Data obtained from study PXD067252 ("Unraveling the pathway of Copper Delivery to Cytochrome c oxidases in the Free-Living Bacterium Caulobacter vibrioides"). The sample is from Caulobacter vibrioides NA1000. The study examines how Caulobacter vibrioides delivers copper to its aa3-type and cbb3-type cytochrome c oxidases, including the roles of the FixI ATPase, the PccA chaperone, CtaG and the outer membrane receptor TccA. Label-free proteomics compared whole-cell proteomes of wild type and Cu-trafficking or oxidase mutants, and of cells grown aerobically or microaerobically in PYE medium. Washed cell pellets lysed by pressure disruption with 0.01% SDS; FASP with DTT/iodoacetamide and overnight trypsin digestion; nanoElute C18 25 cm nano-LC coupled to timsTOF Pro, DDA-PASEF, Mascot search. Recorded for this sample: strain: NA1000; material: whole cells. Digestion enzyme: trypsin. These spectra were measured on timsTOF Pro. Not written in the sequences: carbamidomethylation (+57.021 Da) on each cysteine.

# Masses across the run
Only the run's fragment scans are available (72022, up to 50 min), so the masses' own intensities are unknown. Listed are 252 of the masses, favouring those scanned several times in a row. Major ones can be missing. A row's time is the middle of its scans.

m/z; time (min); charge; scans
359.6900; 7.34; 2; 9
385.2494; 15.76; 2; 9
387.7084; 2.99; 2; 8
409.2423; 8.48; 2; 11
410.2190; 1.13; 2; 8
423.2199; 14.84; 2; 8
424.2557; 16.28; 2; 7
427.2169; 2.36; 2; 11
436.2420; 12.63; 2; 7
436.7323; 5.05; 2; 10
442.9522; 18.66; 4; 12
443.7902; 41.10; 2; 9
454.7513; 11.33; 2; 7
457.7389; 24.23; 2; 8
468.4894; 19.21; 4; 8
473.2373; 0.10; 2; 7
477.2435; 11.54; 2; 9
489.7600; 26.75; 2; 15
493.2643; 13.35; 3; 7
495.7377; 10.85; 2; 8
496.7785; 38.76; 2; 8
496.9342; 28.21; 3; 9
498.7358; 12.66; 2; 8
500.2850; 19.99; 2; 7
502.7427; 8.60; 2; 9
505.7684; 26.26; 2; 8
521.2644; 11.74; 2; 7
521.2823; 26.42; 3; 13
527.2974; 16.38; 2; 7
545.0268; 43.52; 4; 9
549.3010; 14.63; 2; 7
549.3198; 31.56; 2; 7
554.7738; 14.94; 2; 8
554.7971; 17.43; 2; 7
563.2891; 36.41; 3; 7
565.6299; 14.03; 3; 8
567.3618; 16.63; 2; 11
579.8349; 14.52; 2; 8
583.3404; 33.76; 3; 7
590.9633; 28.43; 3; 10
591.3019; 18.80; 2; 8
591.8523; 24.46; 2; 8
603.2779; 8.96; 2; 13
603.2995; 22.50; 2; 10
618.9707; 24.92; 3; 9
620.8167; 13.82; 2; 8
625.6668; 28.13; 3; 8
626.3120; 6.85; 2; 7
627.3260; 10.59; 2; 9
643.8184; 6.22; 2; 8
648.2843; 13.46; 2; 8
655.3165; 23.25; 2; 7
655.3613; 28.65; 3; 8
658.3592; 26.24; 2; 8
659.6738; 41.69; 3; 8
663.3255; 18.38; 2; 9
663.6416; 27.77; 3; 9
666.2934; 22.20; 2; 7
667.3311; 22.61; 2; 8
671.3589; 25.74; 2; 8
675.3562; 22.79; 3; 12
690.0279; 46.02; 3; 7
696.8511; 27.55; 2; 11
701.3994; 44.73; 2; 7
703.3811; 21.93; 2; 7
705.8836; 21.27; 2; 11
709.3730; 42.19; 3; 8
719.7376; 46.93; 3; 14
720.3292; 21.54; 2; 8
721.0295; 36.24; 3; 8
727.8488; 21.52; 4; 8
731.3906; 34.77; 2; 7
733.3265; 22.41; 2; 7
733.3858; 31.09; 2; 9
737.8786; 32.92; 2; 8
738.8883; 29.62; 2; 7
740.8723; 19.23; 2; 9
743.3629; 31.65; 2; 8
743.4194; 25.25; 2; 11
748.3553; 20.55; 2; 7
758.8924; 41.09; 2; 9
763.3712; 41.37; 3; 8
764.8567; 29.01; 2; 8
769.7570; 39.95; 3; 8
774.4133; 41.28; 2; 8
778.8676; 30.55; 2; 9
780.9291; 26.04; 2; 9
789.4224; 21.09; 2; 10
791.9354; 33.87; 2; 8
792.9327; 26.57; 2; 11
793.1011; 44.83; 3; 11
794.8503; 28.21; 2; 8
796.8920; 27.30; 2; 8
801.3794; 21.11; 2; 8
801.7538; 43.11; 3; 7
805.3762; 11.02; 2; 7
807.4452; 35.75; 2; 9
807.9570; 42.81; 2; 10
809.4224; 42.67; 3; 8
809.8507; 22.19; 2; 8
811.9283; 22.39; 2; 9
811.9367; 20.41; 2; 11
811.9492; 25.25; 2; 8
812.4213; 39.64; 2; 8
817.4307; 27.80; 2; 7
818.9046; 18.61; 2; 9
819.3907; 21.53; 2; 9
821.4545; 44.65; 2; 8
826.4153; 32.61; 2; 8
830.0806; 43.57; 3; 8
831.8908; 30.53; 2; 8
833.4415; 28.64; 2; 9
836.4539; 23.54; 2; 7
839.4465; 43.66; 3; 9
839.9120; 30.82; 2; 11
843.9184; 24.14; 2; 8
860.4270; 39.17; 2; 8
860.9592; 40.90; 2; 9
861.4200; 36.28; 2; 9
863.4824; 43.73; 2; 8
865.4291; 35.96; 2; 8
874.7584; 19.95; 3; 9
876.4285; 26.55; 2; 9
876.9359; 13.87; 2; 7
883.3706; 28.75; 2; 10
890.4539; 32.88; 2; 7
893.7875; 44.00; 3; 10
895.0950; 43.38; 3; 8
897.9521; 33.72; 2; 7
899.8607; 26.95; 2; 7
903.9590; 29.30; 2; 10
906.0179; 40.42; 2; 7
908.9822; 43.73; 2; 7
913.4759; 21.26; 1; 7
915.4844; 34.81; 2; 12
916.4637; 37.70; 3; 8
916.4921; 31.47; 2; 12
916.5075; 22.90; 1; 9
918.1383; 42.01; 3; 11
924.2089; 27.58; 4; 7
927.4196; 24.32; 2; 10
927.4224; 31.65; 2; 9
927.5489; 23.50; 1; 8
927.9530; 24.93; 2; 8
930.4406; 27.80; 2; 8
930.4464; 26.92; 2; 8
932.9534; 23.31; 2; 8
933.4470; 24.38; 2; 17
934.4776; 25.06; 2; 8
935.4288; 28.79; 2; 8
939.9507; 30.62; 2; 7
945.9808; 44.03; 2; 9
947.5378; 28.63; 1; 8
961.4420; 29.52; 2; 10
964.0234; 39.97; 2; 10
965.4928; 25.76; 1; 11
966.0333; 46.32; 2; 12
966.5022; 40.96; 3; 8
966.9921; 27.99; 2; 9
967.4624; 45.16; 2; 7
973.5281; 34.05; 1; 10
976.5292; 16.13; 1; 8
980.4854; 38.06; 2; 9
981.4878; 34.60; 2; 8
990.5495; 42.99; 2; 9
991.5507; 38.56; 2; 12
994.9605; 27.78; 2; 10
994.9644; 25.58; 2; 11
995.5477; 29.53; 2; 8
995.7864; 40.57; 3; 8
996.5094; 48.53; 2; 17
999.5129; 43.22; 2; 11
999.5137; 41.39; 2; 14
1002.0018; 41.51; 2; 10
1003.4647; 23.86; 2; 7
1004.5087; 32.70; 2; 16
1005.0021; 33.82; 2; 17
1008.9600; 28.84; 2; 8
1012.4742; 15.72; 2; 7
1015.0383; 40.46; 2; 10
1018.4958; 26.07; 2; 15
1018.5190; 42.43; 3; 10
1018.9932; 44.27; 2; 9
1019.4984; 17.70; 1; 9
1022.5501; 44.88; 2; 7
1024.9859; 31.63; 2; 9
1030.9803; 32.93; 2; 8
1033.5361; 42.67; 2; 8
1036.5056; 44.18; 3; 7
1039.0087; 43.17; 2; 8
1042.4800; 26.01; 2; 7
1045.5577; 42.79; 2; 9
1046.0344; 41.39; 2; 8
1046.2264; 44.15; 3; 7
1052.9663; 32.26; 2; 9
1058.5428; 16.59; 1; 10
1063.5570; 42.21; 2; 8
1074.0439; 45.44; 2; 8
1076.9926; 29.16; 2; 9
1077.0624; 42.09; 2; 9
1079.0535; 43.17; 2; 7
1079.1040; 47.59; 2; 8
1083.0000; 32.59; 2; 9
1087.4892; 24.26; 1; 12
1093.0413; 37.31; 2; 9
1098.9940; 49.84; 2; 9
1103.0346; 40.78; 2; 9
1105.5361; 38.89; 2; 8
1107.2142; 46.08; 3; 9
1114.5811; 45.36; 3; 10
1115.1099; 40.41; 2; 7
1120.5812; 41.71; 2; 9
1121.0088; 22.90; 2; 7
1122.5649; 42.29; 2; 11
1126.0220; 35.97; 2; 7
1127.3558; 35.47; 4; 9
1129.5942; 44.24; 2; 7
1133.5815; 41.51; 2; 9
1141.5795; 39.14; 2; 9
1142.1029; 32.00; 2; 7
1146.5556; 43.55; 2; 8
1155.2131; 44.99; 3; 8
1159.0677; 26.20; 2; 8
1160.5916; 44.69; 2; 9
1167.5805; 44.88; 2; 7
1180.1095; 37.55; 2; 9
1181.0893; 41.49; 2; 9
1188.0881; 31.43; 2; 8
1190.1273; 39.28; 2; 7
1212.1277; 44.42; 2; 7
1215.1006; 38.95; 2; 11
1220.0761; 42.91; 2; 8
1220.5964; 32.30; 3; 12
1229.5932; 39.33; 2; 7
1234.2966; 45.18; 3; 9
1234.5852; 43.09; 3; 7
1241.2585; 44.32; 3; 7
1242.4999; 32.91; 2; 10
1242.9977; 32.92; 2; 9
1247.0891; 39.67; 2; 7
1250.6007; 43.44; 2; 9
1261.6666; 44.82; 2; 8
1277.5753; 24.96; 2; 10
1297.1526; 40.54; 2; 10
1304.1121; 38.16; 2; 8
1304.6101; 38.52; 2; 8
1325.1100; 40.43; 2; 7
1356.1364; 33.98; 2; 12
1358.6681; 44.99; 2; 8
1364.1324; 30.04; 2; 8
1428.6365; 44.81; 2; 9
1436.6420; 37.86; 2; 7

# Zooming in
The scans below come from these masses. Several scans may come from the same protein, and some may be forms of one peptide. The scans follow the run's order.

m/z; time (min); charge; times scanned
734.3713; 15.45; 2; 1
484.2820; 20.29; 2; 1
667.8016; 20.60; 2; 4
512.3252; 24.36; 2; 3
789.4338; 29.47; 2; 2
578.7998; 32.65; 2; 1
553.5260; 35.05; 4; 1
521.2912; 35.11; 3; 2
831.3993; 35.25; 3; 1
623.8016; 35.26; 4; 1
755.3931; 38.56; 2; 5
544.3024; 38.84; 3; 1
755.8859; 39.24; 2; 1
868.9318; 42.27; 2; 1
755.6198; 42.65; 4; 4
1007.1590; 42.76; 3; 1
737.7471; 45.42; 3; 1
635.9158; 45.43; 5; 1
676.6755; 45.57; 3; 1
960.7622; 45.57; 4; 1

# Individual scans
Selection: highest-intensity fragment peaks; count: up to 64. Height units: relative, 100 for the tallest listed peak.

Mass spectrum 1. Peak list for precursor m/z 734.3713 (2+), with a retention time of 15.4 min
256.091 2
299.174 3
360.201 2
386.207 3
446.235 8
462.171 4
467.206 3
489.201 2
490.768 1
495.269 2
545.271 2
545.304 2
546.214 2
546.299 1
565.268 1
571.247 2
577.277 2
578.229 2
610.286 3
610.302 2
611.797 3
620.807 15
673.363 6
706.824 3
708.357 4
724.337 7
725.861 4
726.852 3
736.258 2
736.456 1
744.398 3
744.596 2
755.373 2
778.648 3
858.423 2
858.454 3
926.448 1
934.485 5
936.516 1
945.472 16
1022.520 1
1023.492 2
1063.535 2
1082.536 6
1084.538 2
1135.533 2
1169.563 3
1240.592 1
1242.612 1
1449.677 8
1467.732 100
Fragment annotation: 299.174 = b3 | 386.207 = b4 | 446.235 = y4 | 545.304 = y5 | 610.302 = b6 | 611.797 = y13-18(2+) | 620.807 = y13(2+) | 673.363 = y7 | 724.337 = b7 | 725.861 = precursor-17(2+) | 744.398 = y8 | 858.454 = y9 | 945.472 = y10 | 1022.520 = b11 | 1082.536 = y11 | 1169.563 = y12 | 1240.592 = y13 | 1467.732 = precursor
Match: NIASHSNAGAVSSPR (prob. 99%)

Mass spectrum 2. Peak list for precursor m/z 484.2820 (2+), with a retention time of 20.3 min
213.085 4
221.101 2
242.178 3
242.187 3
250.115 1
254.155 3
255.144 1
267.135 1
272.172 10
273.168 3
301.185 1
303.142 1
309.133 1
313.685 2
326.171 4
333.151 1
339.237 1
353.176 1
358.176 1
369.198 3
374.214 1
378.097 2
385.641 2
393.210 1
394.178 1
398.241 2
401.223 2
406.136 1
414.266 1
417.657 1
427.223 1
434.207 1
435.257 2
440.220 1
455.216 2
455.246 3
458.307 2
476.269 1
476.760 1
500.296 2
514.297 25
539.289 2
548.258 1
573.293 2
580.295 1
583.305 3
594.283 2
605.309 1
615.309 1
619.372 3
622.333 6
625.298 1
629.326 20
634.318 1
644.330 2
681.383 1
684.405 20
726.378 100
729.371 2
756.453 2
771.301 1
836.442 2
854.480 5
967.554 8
Fragment annotation: 242.187 = b2 | 255.144 = y2-17 | 272.172 = y2 | 326.171 = int(PDL) | 339.237 = b3 | 455.216 = int(PDLE) | 514.297 = y4 | 629.326 = y5 | 726.378 = y6 | 854.480 = y7 | 967.554 = precursor
Match: IKPDLEPR (prob. 98%)

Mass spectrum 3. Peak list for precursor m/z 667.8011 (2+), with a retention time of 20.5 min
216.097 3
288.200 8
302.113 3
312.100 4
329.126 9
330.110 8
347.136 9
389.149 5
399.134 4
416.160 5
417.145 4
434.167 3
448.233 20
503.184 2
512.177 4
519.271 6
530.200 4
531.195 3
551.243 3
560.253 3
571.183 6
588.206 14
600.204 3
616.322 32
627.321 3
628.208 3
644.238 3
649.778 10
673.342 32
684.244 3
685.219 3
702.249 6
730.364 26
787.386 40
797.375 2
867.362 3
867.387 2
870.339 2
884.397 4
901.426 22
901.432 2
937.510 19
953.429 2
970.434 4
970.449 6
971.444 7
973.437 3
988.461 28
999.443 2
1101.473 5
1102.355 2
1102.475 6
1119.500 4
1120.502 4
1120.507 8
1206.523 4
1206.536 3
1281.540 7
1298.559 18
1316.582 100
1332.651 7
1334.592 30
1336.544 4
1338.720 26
Fragment annotation: 216.097 = b2 | 288.200 = y2 | 329.126 = b3-18 | 330.110 = b3-17 | 347.136 = b3 | 416.160 = b4-18 | 417.145 = b4-17 | 434.167 = b4 | 448.233 = y3 | 519.271 = y4 | 530.200 = b5-18 | 551.243 = y11-18(2+) | 560.253 = y11(2+) | 588.206 = b6-17 | 616.322 = y5 | 644.238 = b7-18 | 673.342 = y6 | 702.249 = b8-17 | 730.364 = y7 | 787.386 = y8 | 870.339 = b10-17 | 884.397 = y9-17 | 901.432 = y9 | 970.449 = y10-18 | 971.444 = y10-18 13C | 988.461 = y10 | 1102.475 = y11-17 | 1119.500 = y11 | 1120.502 = y11 13C | 1206.536 = y12 | 1334.592 = precursor
Match: QSMSNGGGPACLR (prob. 99%)

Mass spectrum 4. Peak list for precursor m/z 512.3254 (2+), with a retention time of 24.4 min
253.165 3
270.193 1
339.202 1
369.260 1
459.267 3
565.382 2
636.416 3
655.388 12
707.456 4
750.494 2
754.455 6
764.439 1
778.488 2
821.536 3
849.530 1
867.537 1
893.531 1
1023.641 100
Fragment annotation: 253.165 = b2-17 | 270.193 = b2 | 339.202 = int(PVAA) | 369.260 = b3 | 459.267 = y5 | 565.382 = b5 | 636.416 = b6 | 655.388 = y7 | 707.456 = b7 | 750.494 = a8 | 754.455 = y8 | 778.488 = b8 | 821.536 = a9 | 849.530 = b9 | 893.531 = y9-17 | 1023.641 = precursor
Match: LRVPVAAAAR (prob. 99%)

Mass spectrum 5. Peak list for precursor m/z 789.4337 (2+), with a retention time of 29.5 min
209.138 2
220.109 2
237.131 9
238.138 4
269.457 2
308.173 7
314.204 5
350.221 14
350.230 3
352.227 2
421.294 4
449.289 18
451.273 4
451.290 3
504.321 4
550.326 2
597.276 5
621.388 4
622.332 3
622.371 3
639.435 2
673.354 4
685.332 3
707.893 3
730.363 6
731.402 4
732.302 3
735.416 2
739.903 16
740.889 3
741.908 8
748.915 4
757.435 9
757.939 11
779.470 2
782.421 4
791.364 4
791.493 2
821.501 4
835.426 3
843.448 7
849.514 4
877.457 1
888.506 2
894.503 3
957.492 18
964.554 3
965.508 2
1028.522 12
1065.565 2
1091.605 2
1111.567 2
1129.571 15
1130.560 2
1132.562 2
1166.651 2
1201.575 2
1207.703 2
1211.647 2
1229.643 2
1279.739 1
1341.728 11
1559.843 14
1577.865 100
Fragment annotation: 209.138 = a2 | 237.131 = b2 | 350.221 = b3 | 421.294 = a4 | 449.289 = b4 | 550.326 = b5 | 673.354 = y5 | 707.893 = y13-64(2+) | 730.363 = y6 | 735.416 = b7 | 739.903 = y13(2+) | 757.435 = precursor-64(2+) | 757.939 = precursor-64(2+) 13C | 843.448 = y7 | 888.506 = b9-17 | 957.492 = y8 | 1028.522 = y9 | 1111.567 = y10-18 | 1129.571 = y10 | 1341.728 = y12 | 1577.865 = precursor
Match: VHLVTANLGTM[Oxidation]LHR (prob. 99%)

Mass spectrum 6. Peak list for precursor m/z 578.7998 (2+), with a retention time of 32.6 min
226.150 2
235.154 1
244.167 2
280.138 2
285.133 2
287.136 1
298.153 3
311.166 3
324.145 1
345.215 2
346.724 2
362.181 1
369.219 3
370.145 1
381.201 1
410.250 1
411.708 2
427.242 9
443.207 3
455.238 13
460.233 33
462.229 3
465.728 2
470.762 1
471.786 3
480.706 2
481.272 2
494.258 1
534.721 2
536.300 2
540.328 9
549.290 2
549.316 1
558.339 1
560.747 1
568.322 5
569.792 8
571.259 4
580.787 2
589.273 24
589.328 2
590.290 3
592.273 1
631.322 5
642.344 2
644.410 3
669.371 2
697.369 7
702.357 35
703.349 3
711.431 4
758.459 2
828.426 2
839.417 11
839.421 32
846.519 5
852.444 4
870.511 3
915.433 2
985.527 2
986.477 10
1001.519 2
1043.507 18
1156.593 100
Fragment annotation: 285.133 = int(FH) | 427.242 = a4 | 443.207 = y4-17 | 455.238 = b4 | 460.233 = y4 | 540.328 = a5 | 568.322 = b5 | 569.792 = precursor-18(2+) | 571.259 = y5-18 | 589.273 = y5 | 669.371 = a6 | 697.369 = b6 | 702.357 = y6 | 839.417 = y7 | 986.477 = y8 | 1043.507 = y9 | 1156.593 = precursor
Match: LGFHLEPGMR (prob. 99%)

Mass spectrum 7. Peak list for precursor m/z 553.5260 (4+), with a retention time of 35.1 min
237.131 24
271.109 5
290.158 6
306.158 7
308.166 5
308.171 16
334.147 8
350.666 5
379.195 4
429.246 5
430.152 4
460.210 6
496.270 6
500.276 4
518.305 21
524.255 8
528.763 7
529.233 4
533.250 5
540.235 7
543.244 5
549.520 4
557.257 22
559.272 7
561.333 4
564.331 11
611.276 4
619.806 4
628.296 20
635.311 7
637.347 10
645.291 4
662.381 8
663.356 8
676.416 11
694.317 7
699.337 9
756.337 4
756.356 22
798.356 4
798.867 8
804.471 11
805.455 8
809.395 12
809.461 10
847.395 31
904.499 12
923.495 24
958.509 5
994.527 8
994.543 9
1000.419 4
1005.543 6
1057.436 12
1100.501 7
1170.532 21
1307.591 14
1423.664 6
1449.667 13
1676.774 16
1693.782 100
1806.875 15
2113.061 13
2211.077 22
Fragment annotation: 237.131 = b2 | 290.158 = b3-18 | 306.158 = y2 | 308.171 = b3 | 334.147 = y9(3+) | 429.246 = int(LPFA) | 460.210 = y13(3+) | 518.305 = b5 | 528.763 = y20(4+) | 529.233 = y10(2+) | 540.235 = y4-17 | 557.257 = y4 | 611.276 = y5-17 | 628.296 = y5 | 635.311 = y18(3+) | 637.347 = int(PFAAHL) | 645.291 = y12-18(2+) | 699.337 = y6 | 756.356 = y7 | 798.867 = y15(2+) | 847.395 = y16(2+) | 904.499 = b9 | 1000.419 = y9 | 1057.436 = y10 | 1170.532 = y11 | 1307.591 = y12 | 1449.667 = y14 | 1676.774 = y16-17 | 1693.782 = y16 | 1806.875 = y17 | 2211.077 = precursor
Match: VHAPLPFAAHLGDEGAANHMR (prob. 99%)

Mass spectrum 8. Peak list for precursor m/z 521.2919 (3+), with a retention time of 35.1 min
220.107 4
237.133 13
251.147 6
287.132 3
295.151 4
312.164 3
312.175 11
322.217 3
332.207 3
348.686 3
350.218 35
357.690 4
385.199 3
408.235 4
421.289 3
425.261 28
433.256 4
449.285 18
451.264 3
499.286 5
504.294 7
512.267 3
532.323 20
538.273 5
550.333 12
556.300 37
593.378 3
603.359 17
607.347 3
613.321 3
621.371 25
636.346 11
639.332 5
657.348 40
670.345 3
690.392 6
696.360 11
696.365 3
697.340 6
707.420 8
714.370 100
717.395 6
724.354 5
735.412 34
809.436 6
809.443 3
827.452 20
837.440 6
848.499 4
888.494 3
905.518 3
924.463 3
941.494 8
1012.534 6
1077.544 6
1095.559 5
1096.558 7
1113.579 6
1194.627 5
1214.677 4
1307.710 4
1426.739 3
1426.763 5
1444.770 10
Against scan 5, the neutral mass is about 16.00 Da lighter. The peaks in common include scan 5's b2, b3, b4, b5 and b7. Shifted by that mass: scan 5's y5 to 657.348, y6 to 714.370, y7 to 827.452, y8 to 941.494, y9 to 1012.534.
Fragment annotation: 237.133 = b2 | 251.147 = int(HL) | 287.132 = int(TAN) | 295.151 = y2-17 | 312.175 = y2 | 332.207 = b3-18 | 348.686 = y6-18(2+) | 350.218 = b3 | 357.690 = y6(2+) | 408.235 = y3-17 | 421.289 = a4 | 425.261 = y3 | 449.285 = b4 | 451.264 = int(HLVT) | 532.323 = b5-18 | 550.333 = b5 | 556.300 = y4 | 593.378 = a6 | 603.359 = b6-18 | 621.371 = b6 | 639.332 = y5-18 | 657.348 = y5 | 696.360 = y6-18 | 697.340 = y6-17 | 707.420 = a7 | 714.370 = y6 | 717.395 = b7-18 | 735.412 = b7 | 809.443 = y7-18 | 827.452 = y7 | 848.499 = b8 | 888.494 = b9-17 | 905.518 = b9 | 924.463 = y8-17 | 941.494 = y8 | 1012.534 = y9 | 1095.559 = y10-18 | 1096.558 = y10-17 | 1113.579 = y10 | 1194.627 = y11-18 | 1307.710 = y12-18 | 1444.770 = y13-18
Match: VHLVTANLGTMLHR (prob. 98%)

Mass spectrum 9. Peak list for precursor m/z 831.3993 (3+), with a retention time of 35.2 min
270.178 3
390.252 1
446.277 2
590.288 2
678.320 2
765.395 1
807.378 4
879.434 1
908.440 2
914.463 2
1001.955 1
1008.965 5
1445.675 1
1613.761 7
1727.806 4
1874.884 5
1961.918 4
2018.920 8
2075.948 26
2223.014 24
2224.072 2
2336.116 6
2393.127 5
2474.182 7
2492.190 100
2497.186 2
Fragment annotation: 270.178 = b3 | 590.288 = y11(2+) | 678.320 = y6 | 765.395 = b8 | 807.378 = y15(2+) | 879.434 = b9 | 914.463 = y8 | 1445.675 = y13 | 1613.761 = y15 | 1727.806 = y16 | 1874.884 = y17 | 1961.918 = y18 | 2018.920 = y19 | 2075.948 = y20 | 2223.014 = y21 | 2336.116 = y22 | 2393.127 = y23 | 2492.190 = precursor
Match: VGLFGGSFNPAHEGHAHVAETAMR (prob. 99%)

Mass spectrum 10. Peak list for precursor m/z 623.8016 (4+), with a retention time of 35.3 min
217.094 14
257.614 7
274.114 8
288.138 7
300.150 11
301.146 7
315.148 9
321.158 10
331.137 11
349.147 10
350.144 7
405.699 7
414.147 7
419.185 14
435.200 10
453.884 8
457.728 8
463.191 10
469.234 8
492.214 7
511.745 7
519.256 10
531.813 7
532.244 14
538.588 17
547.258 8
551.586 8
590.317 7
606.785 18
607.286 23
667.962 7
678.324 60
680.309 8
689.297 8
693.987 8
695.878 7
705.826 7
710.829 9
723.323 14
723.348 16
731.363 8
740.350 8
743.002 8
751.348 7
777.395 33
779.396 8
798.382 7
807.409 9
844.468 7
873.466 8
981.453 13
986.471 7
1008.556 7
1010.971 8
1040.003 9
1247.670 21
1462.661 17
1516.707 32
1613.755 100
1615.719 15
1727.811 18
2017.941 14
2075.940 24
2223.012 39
Same neutral mass as scan 9, in a different charge state and at about the same time. Recurring here: scan 9's y6, y15, y16, y20 and y21.
Fragment annotation: 331.137 = int(SFN-18) | 349.147 = int(SFN) | 435.200 = int(PAHE) | 457.728 = y8(2+) | 538.588 = y15(3+) | 607.286 = y5 | 678.324 = y6 | 777.395 = y7 | 798.382 = y23(3+) | 981.453 = y18(2+) | 1516.707 = y14 | 1613.755 = y15 | 1727.811 = y16 | 2075.940 = y20 | 2223.012 = y21
Match: VGLFGGSFNPAHEGHAHVAETAMR (prob. 99%)

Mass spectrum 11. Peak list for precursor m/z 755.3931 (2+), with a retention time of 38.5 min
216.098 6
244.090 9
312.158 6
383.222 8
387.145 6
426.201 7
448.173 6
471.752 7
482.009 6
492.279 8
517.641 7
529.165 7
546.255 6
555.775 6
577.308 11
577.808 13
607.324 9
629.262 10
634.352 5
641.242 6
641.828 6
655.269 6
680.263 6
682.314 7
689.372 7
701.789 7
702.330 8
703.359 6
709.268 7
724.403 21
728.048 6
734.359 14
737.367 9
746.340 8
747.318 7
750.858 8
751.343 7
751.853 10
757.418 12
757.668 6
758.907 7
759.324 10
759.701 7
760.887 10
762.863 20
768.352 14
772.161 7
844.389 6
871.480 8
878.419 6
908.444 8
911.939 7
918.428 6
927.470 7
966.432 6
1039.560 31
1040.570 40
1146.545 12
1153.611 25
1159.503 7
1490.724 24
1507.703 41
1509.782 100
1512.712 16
Fragment annotation: 216.098 = a2 | 244.090 = b2 | 383.222 = y3 | 471.752 = y8(2+) | 577.308 = y10(2+) | 577.808 = y10(2+) 13C | 689.372 = y12-17(2+) | 724.403 = y6 | 768.352 = b7-18 | 871.480 = y7 | 1039.560 = y9 | 1040.570 = y9 13C | 1153.611 = y10 | 1509.782 = precursor
Match: DQINPAFLLDHAR (prob. 99%)

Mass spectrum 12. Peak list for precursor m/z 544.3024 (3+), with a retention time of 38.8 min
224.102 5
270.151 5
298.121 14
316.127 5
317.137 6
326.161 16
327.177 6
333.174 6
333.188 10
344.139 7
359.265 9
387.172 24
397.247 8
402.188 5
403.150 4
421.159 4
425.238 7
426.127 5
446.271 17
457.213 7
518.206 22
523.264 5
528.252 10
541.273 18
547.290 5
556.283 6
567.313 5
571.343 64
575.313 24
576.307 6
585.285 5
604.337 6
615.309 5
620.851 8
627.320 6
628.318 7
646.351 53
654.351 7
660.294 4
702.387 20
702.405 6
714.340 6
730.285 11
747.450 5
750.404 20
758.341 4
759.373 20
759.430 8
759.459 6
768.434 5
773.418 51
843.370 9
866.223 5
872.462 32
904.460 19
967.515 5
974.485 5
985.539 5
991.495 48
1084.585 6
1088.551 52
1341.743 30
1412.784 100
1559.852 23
Fragment annotation: 333.188 = y3 | 446.271 = y4 | 547.290 = b5 | 575.313 = y5 | 620.851 = y11(2+) | 627.320 = b6-17 | 646.351 = y6 | 759.373 = b7 | 759.430 = y7 | 872.462 = b8 | 985.539 = b9 | 1084.585 = y10 | 1341.743 = y12 | 1412.784 = y13 | 1559.852 = y14
Match: AFATRPDLLAELSAR (prob. 99%)

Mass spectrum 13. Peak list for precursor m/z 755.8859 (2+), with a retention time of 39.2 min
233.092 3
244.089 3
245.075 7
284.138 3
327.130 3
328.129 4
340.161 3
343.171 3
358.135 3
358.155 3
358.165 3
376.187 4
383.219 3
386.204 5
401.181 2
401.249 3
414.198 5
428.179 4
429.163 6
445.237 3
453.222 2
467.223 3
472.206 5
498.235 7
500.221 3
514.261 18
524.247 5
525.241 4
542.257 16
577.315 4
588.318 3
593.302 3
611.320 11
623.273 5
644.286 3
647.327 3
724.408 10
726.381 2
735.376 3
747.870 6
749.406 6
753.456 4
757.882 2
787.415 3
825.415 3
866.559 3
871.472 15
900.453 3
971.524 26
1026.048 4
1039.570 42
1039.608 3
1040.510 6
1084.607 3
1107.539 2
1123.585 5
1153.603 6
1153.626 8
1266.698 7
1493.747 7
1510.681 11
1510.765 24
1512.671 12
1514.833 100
Compared with scan 11, the neutral mass is about 0.99 Da heavier. Shared peaks include that scan's y3, y6, y7, y9, y10 and y10(2+). Shifted by that mass: that scan's b2 to 245.075.
Fragment annotation: 245.075 = b2 | 358.165 = b3 | 383.219 = y3 | 472.206 = b4 | 498.235 = y4 | 577.315 = y10(2+) | 611.320 = y5 | 623.273 = b6-17 | 724.408 = y6 | 871.472 = y7 | 900.453 = b8 | 1039.570 = y9 | 1153.603 = y10 | 1266.698 = y11 | 1510.765 = precursor
Match: DQ[Deamidated]INPAFLLDHAR (prob. 95%)

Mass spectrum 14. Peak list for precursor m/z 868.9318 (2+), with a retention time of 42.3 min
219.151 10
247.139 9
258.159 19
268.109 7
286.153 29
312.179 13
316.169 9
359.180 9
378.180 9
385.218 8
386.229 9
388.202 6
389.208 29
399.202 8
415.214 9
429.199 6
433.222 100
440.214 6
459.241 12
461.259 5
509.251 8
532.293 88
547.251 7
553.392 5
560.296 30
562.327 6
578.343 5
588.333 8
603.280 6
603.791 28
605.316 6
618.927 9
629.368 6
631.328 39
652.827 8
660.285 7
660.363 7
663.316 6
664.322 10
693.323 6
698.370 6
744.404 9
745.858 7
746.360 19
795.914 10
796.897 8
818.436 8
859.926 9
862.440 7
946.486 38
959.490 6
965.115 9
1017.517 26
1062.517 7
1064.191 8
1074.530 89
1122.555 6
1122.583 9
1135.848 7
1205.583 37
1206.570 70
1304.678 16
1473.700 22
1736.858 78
Fragment annotation: 219.151 = a2 | 258.159 = int(VW-28) | 286.153 = int(VW) | 312.179 = y2 | 415.214 = b3-18 | 433.222 = b3 | 459.241 = y3 | 509.251 = y9(2+) | 532.293 = b4 | 560.296 = y4 | 603.280 = y11(2+) | 631.328 = y5 | 652.827 = y12(2+) | 744.404 = y6 | 745.858 = y13(2+) | 859.926 = precursor-18(2+) | 946.486 = y8 | 1017.517 = y9 | 1074.530 = y10 | 1205.583 = y11 | 1473.700 = y13-17 | 1736.858 = precursor
Match: FVWVMGADSLATFHR (prob. 99%)

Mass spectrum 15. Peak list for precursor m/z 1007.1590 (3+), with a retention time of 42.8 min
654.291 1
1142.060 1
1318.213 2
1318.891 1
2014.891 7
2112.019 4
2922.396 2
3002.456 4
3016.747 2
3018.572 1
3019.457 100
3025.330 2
Fragment annotation: 654.291 = y12(2+) | 2112.019 = y20 | 3019.457 = precursor
Match: VFSGEAFAVHAPLPFAAHLGDEGAANHMR (prob. 60%)

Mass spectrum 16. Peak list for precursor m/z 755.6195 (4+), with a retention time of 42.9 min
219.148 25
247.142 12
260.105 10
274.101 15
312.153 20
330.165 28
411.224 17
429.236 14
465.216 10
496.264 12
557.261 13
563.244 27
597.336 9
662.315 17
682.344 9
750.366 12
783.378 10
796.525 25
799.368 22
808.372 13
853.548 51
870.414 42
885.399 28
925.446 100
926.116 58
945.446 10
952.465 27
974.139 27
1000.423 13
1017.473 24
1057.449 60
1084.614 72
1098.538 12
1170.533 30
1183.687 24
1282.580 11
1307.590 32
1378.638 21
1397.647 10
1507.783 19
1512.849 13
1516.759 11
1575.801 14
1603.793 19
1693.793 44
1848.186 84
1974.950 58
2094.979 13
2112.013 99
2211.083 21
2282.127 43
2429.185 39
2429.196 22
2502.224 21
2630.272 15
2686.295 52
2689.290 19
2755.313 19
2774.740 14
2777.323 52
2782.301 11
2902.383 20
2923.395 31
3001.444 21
Against scan 7, this peptide measures about 808.37 Da heavier. The peaks in common include scan 7's y4, y9, y10, y11, y12 and y16.
Fragment annotation: 219.148 = a2 | 247.142 = b2 | 274.101 = int(SGE) | 557.261 = y4 | 597.336 = int(PLPFAA) | 885.399 = y8 | 952.465 = y18(2+) | 974.139 = y28(3+) | 1000.423 = y9 | 1057.449 = y10 | 1098.538 = b11-18 | 1170.533 = y11 | 1307.590 = y12 | 1378.638 = y13 | 1693.793 = y16 | 1974.950 = y19 | 2094.979 = y20-17 | 2112.013 = y20 | 2211.083 = y21 | 2282.127 = y22 | 2429.196 = y23 | 2686.295 = y26 | 2755.313 = y27-18 | 2902.383 = y28-18
Match: VFSGEAFAVHAPLPFAAHLGDEGAANHMR (prob. 99%)

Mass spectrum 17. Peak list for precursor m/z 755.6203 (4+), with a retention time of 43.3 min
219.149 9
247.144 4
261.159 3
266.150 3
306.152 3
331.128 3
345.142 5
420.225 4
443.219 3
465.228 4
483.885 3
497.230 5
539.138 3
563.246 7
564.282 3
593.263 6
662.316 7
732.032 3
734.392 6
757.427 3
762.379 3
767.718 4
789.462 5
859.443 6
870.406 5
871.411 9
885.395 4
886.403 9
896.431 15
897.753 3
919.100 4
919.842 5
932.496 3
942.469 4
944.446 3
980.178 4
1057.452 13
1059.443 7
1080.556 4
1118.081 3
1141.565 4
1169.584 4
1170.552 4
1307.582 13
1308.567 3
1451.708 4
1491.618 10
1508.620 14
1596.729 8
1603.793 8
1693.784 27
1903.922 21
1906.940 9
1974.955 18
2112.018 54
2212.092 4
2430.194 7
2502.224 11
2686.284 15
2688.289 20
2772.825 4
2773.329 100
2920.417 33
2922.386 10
Same precursor as scan 16 and at about the same time. Shared peaks include that scan's b2, y8, y10, y12, y16, y19, y20 and y26.
Fragment annotation: 219.149 = a2 | 247.144 = b2 | 345.142 = int(SGEA) | 443.219 = y3 | 885.395 = y8 | 1057.452 = y10 | 1141.565 = y22(2+) | 1307.582 = y12 | 1451.708 = y28-18(2+) | 1596.729 = y15 | 1693.784 = y16 | 1903.922 = y18 | 1974.955 = y19 | 2112.018 = y20 | 2686.284 = y26 | 2773.329 = y27 | 2920.417 = y28
Match: VFSGEAFAVHAPLPFAAHLGDEGAANHMR (prob. 99%)

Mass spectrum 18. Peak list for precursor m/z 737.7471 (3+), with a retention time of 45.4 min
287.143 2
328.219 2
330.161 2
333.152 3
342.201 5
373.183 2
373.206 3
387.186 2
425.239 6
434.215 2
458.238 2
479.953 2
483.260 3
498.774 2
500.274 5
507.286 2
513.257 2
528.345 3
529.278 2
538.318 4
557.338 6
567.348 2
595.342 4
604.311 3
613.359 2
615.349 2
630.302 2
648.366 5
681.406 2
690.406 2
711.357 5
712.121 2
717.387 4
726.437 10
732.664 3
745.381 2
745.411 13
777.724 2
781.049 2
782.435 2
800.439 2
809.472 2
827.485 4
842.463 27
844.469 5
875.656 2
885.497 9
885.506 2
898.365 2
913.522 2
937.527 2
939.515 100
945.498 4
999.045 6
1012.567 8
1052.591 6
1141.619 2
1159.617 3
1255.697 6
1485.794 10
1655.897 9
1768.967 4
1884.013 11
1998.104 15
Fragment annotation: 328.219 = b3 | 333.152 = int(QGF) | 342.201 = int(LLD) | 373.206 = y7(2+) | 425.239 = b4-18 | 538.318 = b5-18 | 595.342 = b6-18 | 613.359 = b6 | 648.366 = y6 | 726.437 = b7 | 745.411 = y7 | 809.472 = b8-18 | 827.485 = b8 | 842.463 = y8 | 937.527 = b9-18 | 939.515 = y9 | 999.045 = y19(2+) | 1012.567 = b10 | 1052.591 = y10 | 1141.619 = b11-18 | 1159.617 = b11 | 1255.697 = b12-17 | 1485.794 = y14 | 1655.897 = y16 | 1768.967 = y17 | 1884.013 = y18
Match: TLLDLGLTQGFLPPPPRPAAH (prob. 99%)

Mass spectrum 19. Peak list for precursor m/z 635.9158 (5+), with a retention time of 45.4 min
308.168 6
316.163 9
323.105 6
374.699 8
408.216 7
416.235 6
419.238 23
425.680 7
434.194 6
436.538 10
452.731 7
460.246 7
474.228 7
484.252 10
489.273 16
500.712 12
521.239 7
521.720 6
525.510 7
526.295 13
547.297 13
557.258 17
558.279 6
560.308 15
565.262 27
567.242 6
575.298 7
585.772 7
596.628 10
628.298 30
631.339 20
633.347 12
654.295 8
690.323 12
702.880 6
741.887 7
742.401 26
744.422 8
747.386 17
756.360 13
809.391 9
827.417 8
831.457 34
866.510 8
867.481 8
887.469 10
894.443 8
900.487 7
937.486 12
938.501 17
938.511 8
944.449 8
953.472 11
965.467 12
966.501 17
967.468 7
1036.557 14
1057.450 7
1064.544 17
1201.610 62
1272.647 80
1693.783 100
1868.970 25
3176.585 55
Relative to scan 16, this peptide measures about 156.09 Da heavier. Recurring here: scan 16's y4, y10 and y16.
Fragment annotation: 308.168 = int(AVH) | 316.163 = int(PFA) | 419.238 = int(HAPL) | 434.194 = y8-18(2+) | 436.538 = y12(3+) | 500.712 = y9(2+) | 547.297 = b5 | 557.258 = y4 | 565.262 = y16(3+) | 585.772 = y11(2+) | 628.298 = y5 | 654.295 = y12(2+) | 741.887 = b14(2+) | 747.386 = b7 | 756.360 = y7 | 894.443 = b8 | 937.486 = a9 | 965.467 = b9 | 1036.557 = a10 | 1057.450 = y10 | 1064.544 = b10 | 1201.610 = b11 | 1272.647 = b12 | 1693.783 = y16 | 1868.970 = b18
Match: RVFSGEAFAVHAPLPFAAHLGDEGAANHMR (prob. 99%)

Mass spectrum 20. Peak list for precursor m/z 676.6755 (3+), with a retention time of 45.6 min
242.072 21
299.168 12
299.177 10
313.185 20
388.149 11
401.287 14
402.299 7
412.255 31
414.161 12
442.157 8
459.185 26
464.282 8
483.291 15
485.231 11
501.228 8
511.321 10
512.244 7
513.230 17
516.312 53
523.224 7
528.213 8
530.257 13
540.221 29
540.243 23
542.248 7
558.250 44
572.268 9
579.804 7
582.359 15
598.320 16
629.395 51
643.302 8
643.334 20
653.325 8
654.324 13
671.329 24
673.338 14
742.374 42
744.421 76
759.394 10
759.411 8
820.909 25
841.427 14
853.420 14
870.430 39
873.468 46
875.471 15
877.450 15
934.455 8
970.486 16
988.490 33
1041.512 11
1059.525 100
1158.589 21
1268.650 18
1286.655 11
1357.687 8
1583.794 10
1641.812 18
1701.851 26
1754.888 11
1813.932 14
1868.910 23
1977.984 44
Fragment annotation: 242.072 = b3-18 | 299.168 = int(QAV) | 313.185 = int(LAQ) | 388.149 = b4 | 401.287 = y3 | 412.255 = int(QAVL) | 442.157 = b5-17 | 459.185 = b5 | 516.312 = y4 | 530.257 = a6 | 540.243 = b6-18 | 558.250 = b6 | 579.804 = y10(2+) | 629.395 = y5 | 653.325 = b7-18 | 671.329 = b7 | 742.374 = b8 | 744.421 = y6 | 853.420 = b9-17 | 870.430 = b9 | 873.468 = y7 | 970.486 = y8-18 | 988.490 = y8 | 1041.512 = y9-18 | 1059.525 = y9 | 1158.589 = y10 | 1268.650 = y11-18 | 1286.655 = y11 | 1357.687 = y12
Match: GSDQAVLAQVADEDLDLLR (prob. 99%)

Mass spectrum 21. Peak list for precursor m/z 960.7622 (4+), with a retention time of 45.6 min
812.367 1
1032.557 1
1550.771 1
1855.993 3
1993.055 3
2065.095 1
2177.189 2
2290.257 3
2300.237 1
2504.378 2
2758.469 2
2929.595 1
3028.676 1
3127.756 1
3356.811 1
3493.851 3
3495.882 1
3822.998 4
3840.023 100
Fragment annotation: 812.367 = b8 | 1032.557 = y19(2+) | 1550.771 = b16 | 1855.993 = y17 | 1993.055 = y18 | 2065.095 = b21-17 | 2177.189 = y20 | 2290.257 = y21 | 2929.595 = y28 | 3028.676 = y29 | 3127.756 = y30 | 3356.811 = y32 | 3493.851 = y33 | 3840.023 = precursor
Match: AGAFHNDVVAVANANVLLAHPQAFATRPDLLAELSAR (prob. 90%)

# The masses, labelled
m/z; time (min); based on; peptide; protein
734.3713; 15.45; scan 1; NIASHSNAGAVSSPR; astB1
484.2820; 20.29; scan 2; IKPDLEPR; HD family metal-dependent phosphohydrolase (A0A0H3ICY6)
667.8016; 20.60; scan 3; QSMSNGGGPACLR; astB1
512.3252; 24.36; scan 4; LRVPVAAAAR; astB1
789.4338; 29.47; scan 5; VHLVTANLGTM[Oxidation]LHR; astB1
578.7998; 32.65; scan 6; LGFHLEPGMR; nadD
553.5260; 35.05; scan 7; VHAPLPFAAHLGDEGAANHMR; astB1
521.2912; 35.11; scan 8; VHLVTANLGTMLHR; astB1
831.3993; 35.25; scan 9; VGLFGGSFNPAHEGHAHVAETAMR; nadD
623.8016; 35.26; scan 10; VGLFGGSFNPAHEGHAHVAETAMR; nadD
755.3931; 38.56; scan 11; DQINPAFLLDHAR; astB1
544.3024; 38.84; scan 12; AFATRPDLLAELSAR; astB1
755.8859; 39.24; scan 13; DQ[Deamidated]INPAFLLDHAR; astB1
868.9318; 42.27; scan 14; FVWVMGADSLATFHR; nadD
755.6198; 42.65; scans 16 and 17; VFSGEAFAVHAPLPFAAHLGDEGAANHMR; astB1
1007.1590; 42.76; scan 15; VFSGEAFAVHAPLPFAAHLGDEGAANHMR (uncertain); astB1, if the peptide is right
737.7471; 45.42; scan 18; TLLDLGLTQGFLPPPPRPAAH; astB1
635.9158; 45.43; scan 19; RVFSGEAFAVHAPLPFAAHLGDEGAANHMR; astB1
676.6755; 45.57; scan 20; GSDQAVLAQVADEDLDLLR; astB1
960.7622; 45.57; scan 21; AGAFHNDVVAVANANVLLAHPQAFATRPDLLAELSAR; astB1

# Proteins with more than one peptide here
- Scans 1, 3, 4, 5, 7, 8, 11, 12, 13, 16, 17, 18, 19, 20 and 21: 12 peptides of N-succinylarginine dihydrolase 1 (astB1, Q9AAL4). These scans cover residues 24-38, 50-70, 79-97, 124-137, 150-179, 236-272 and 345-380 of its 426 residues. Scan 15 may belong here too.
- Scans 6, 9, 10 and 14: 3 peptides of Probable nicotinate-nucleotide adenylyltransferase (nadD, A0A0H3CBV3). These scans cover residues 21-54 and 126-140 of its 216 residues.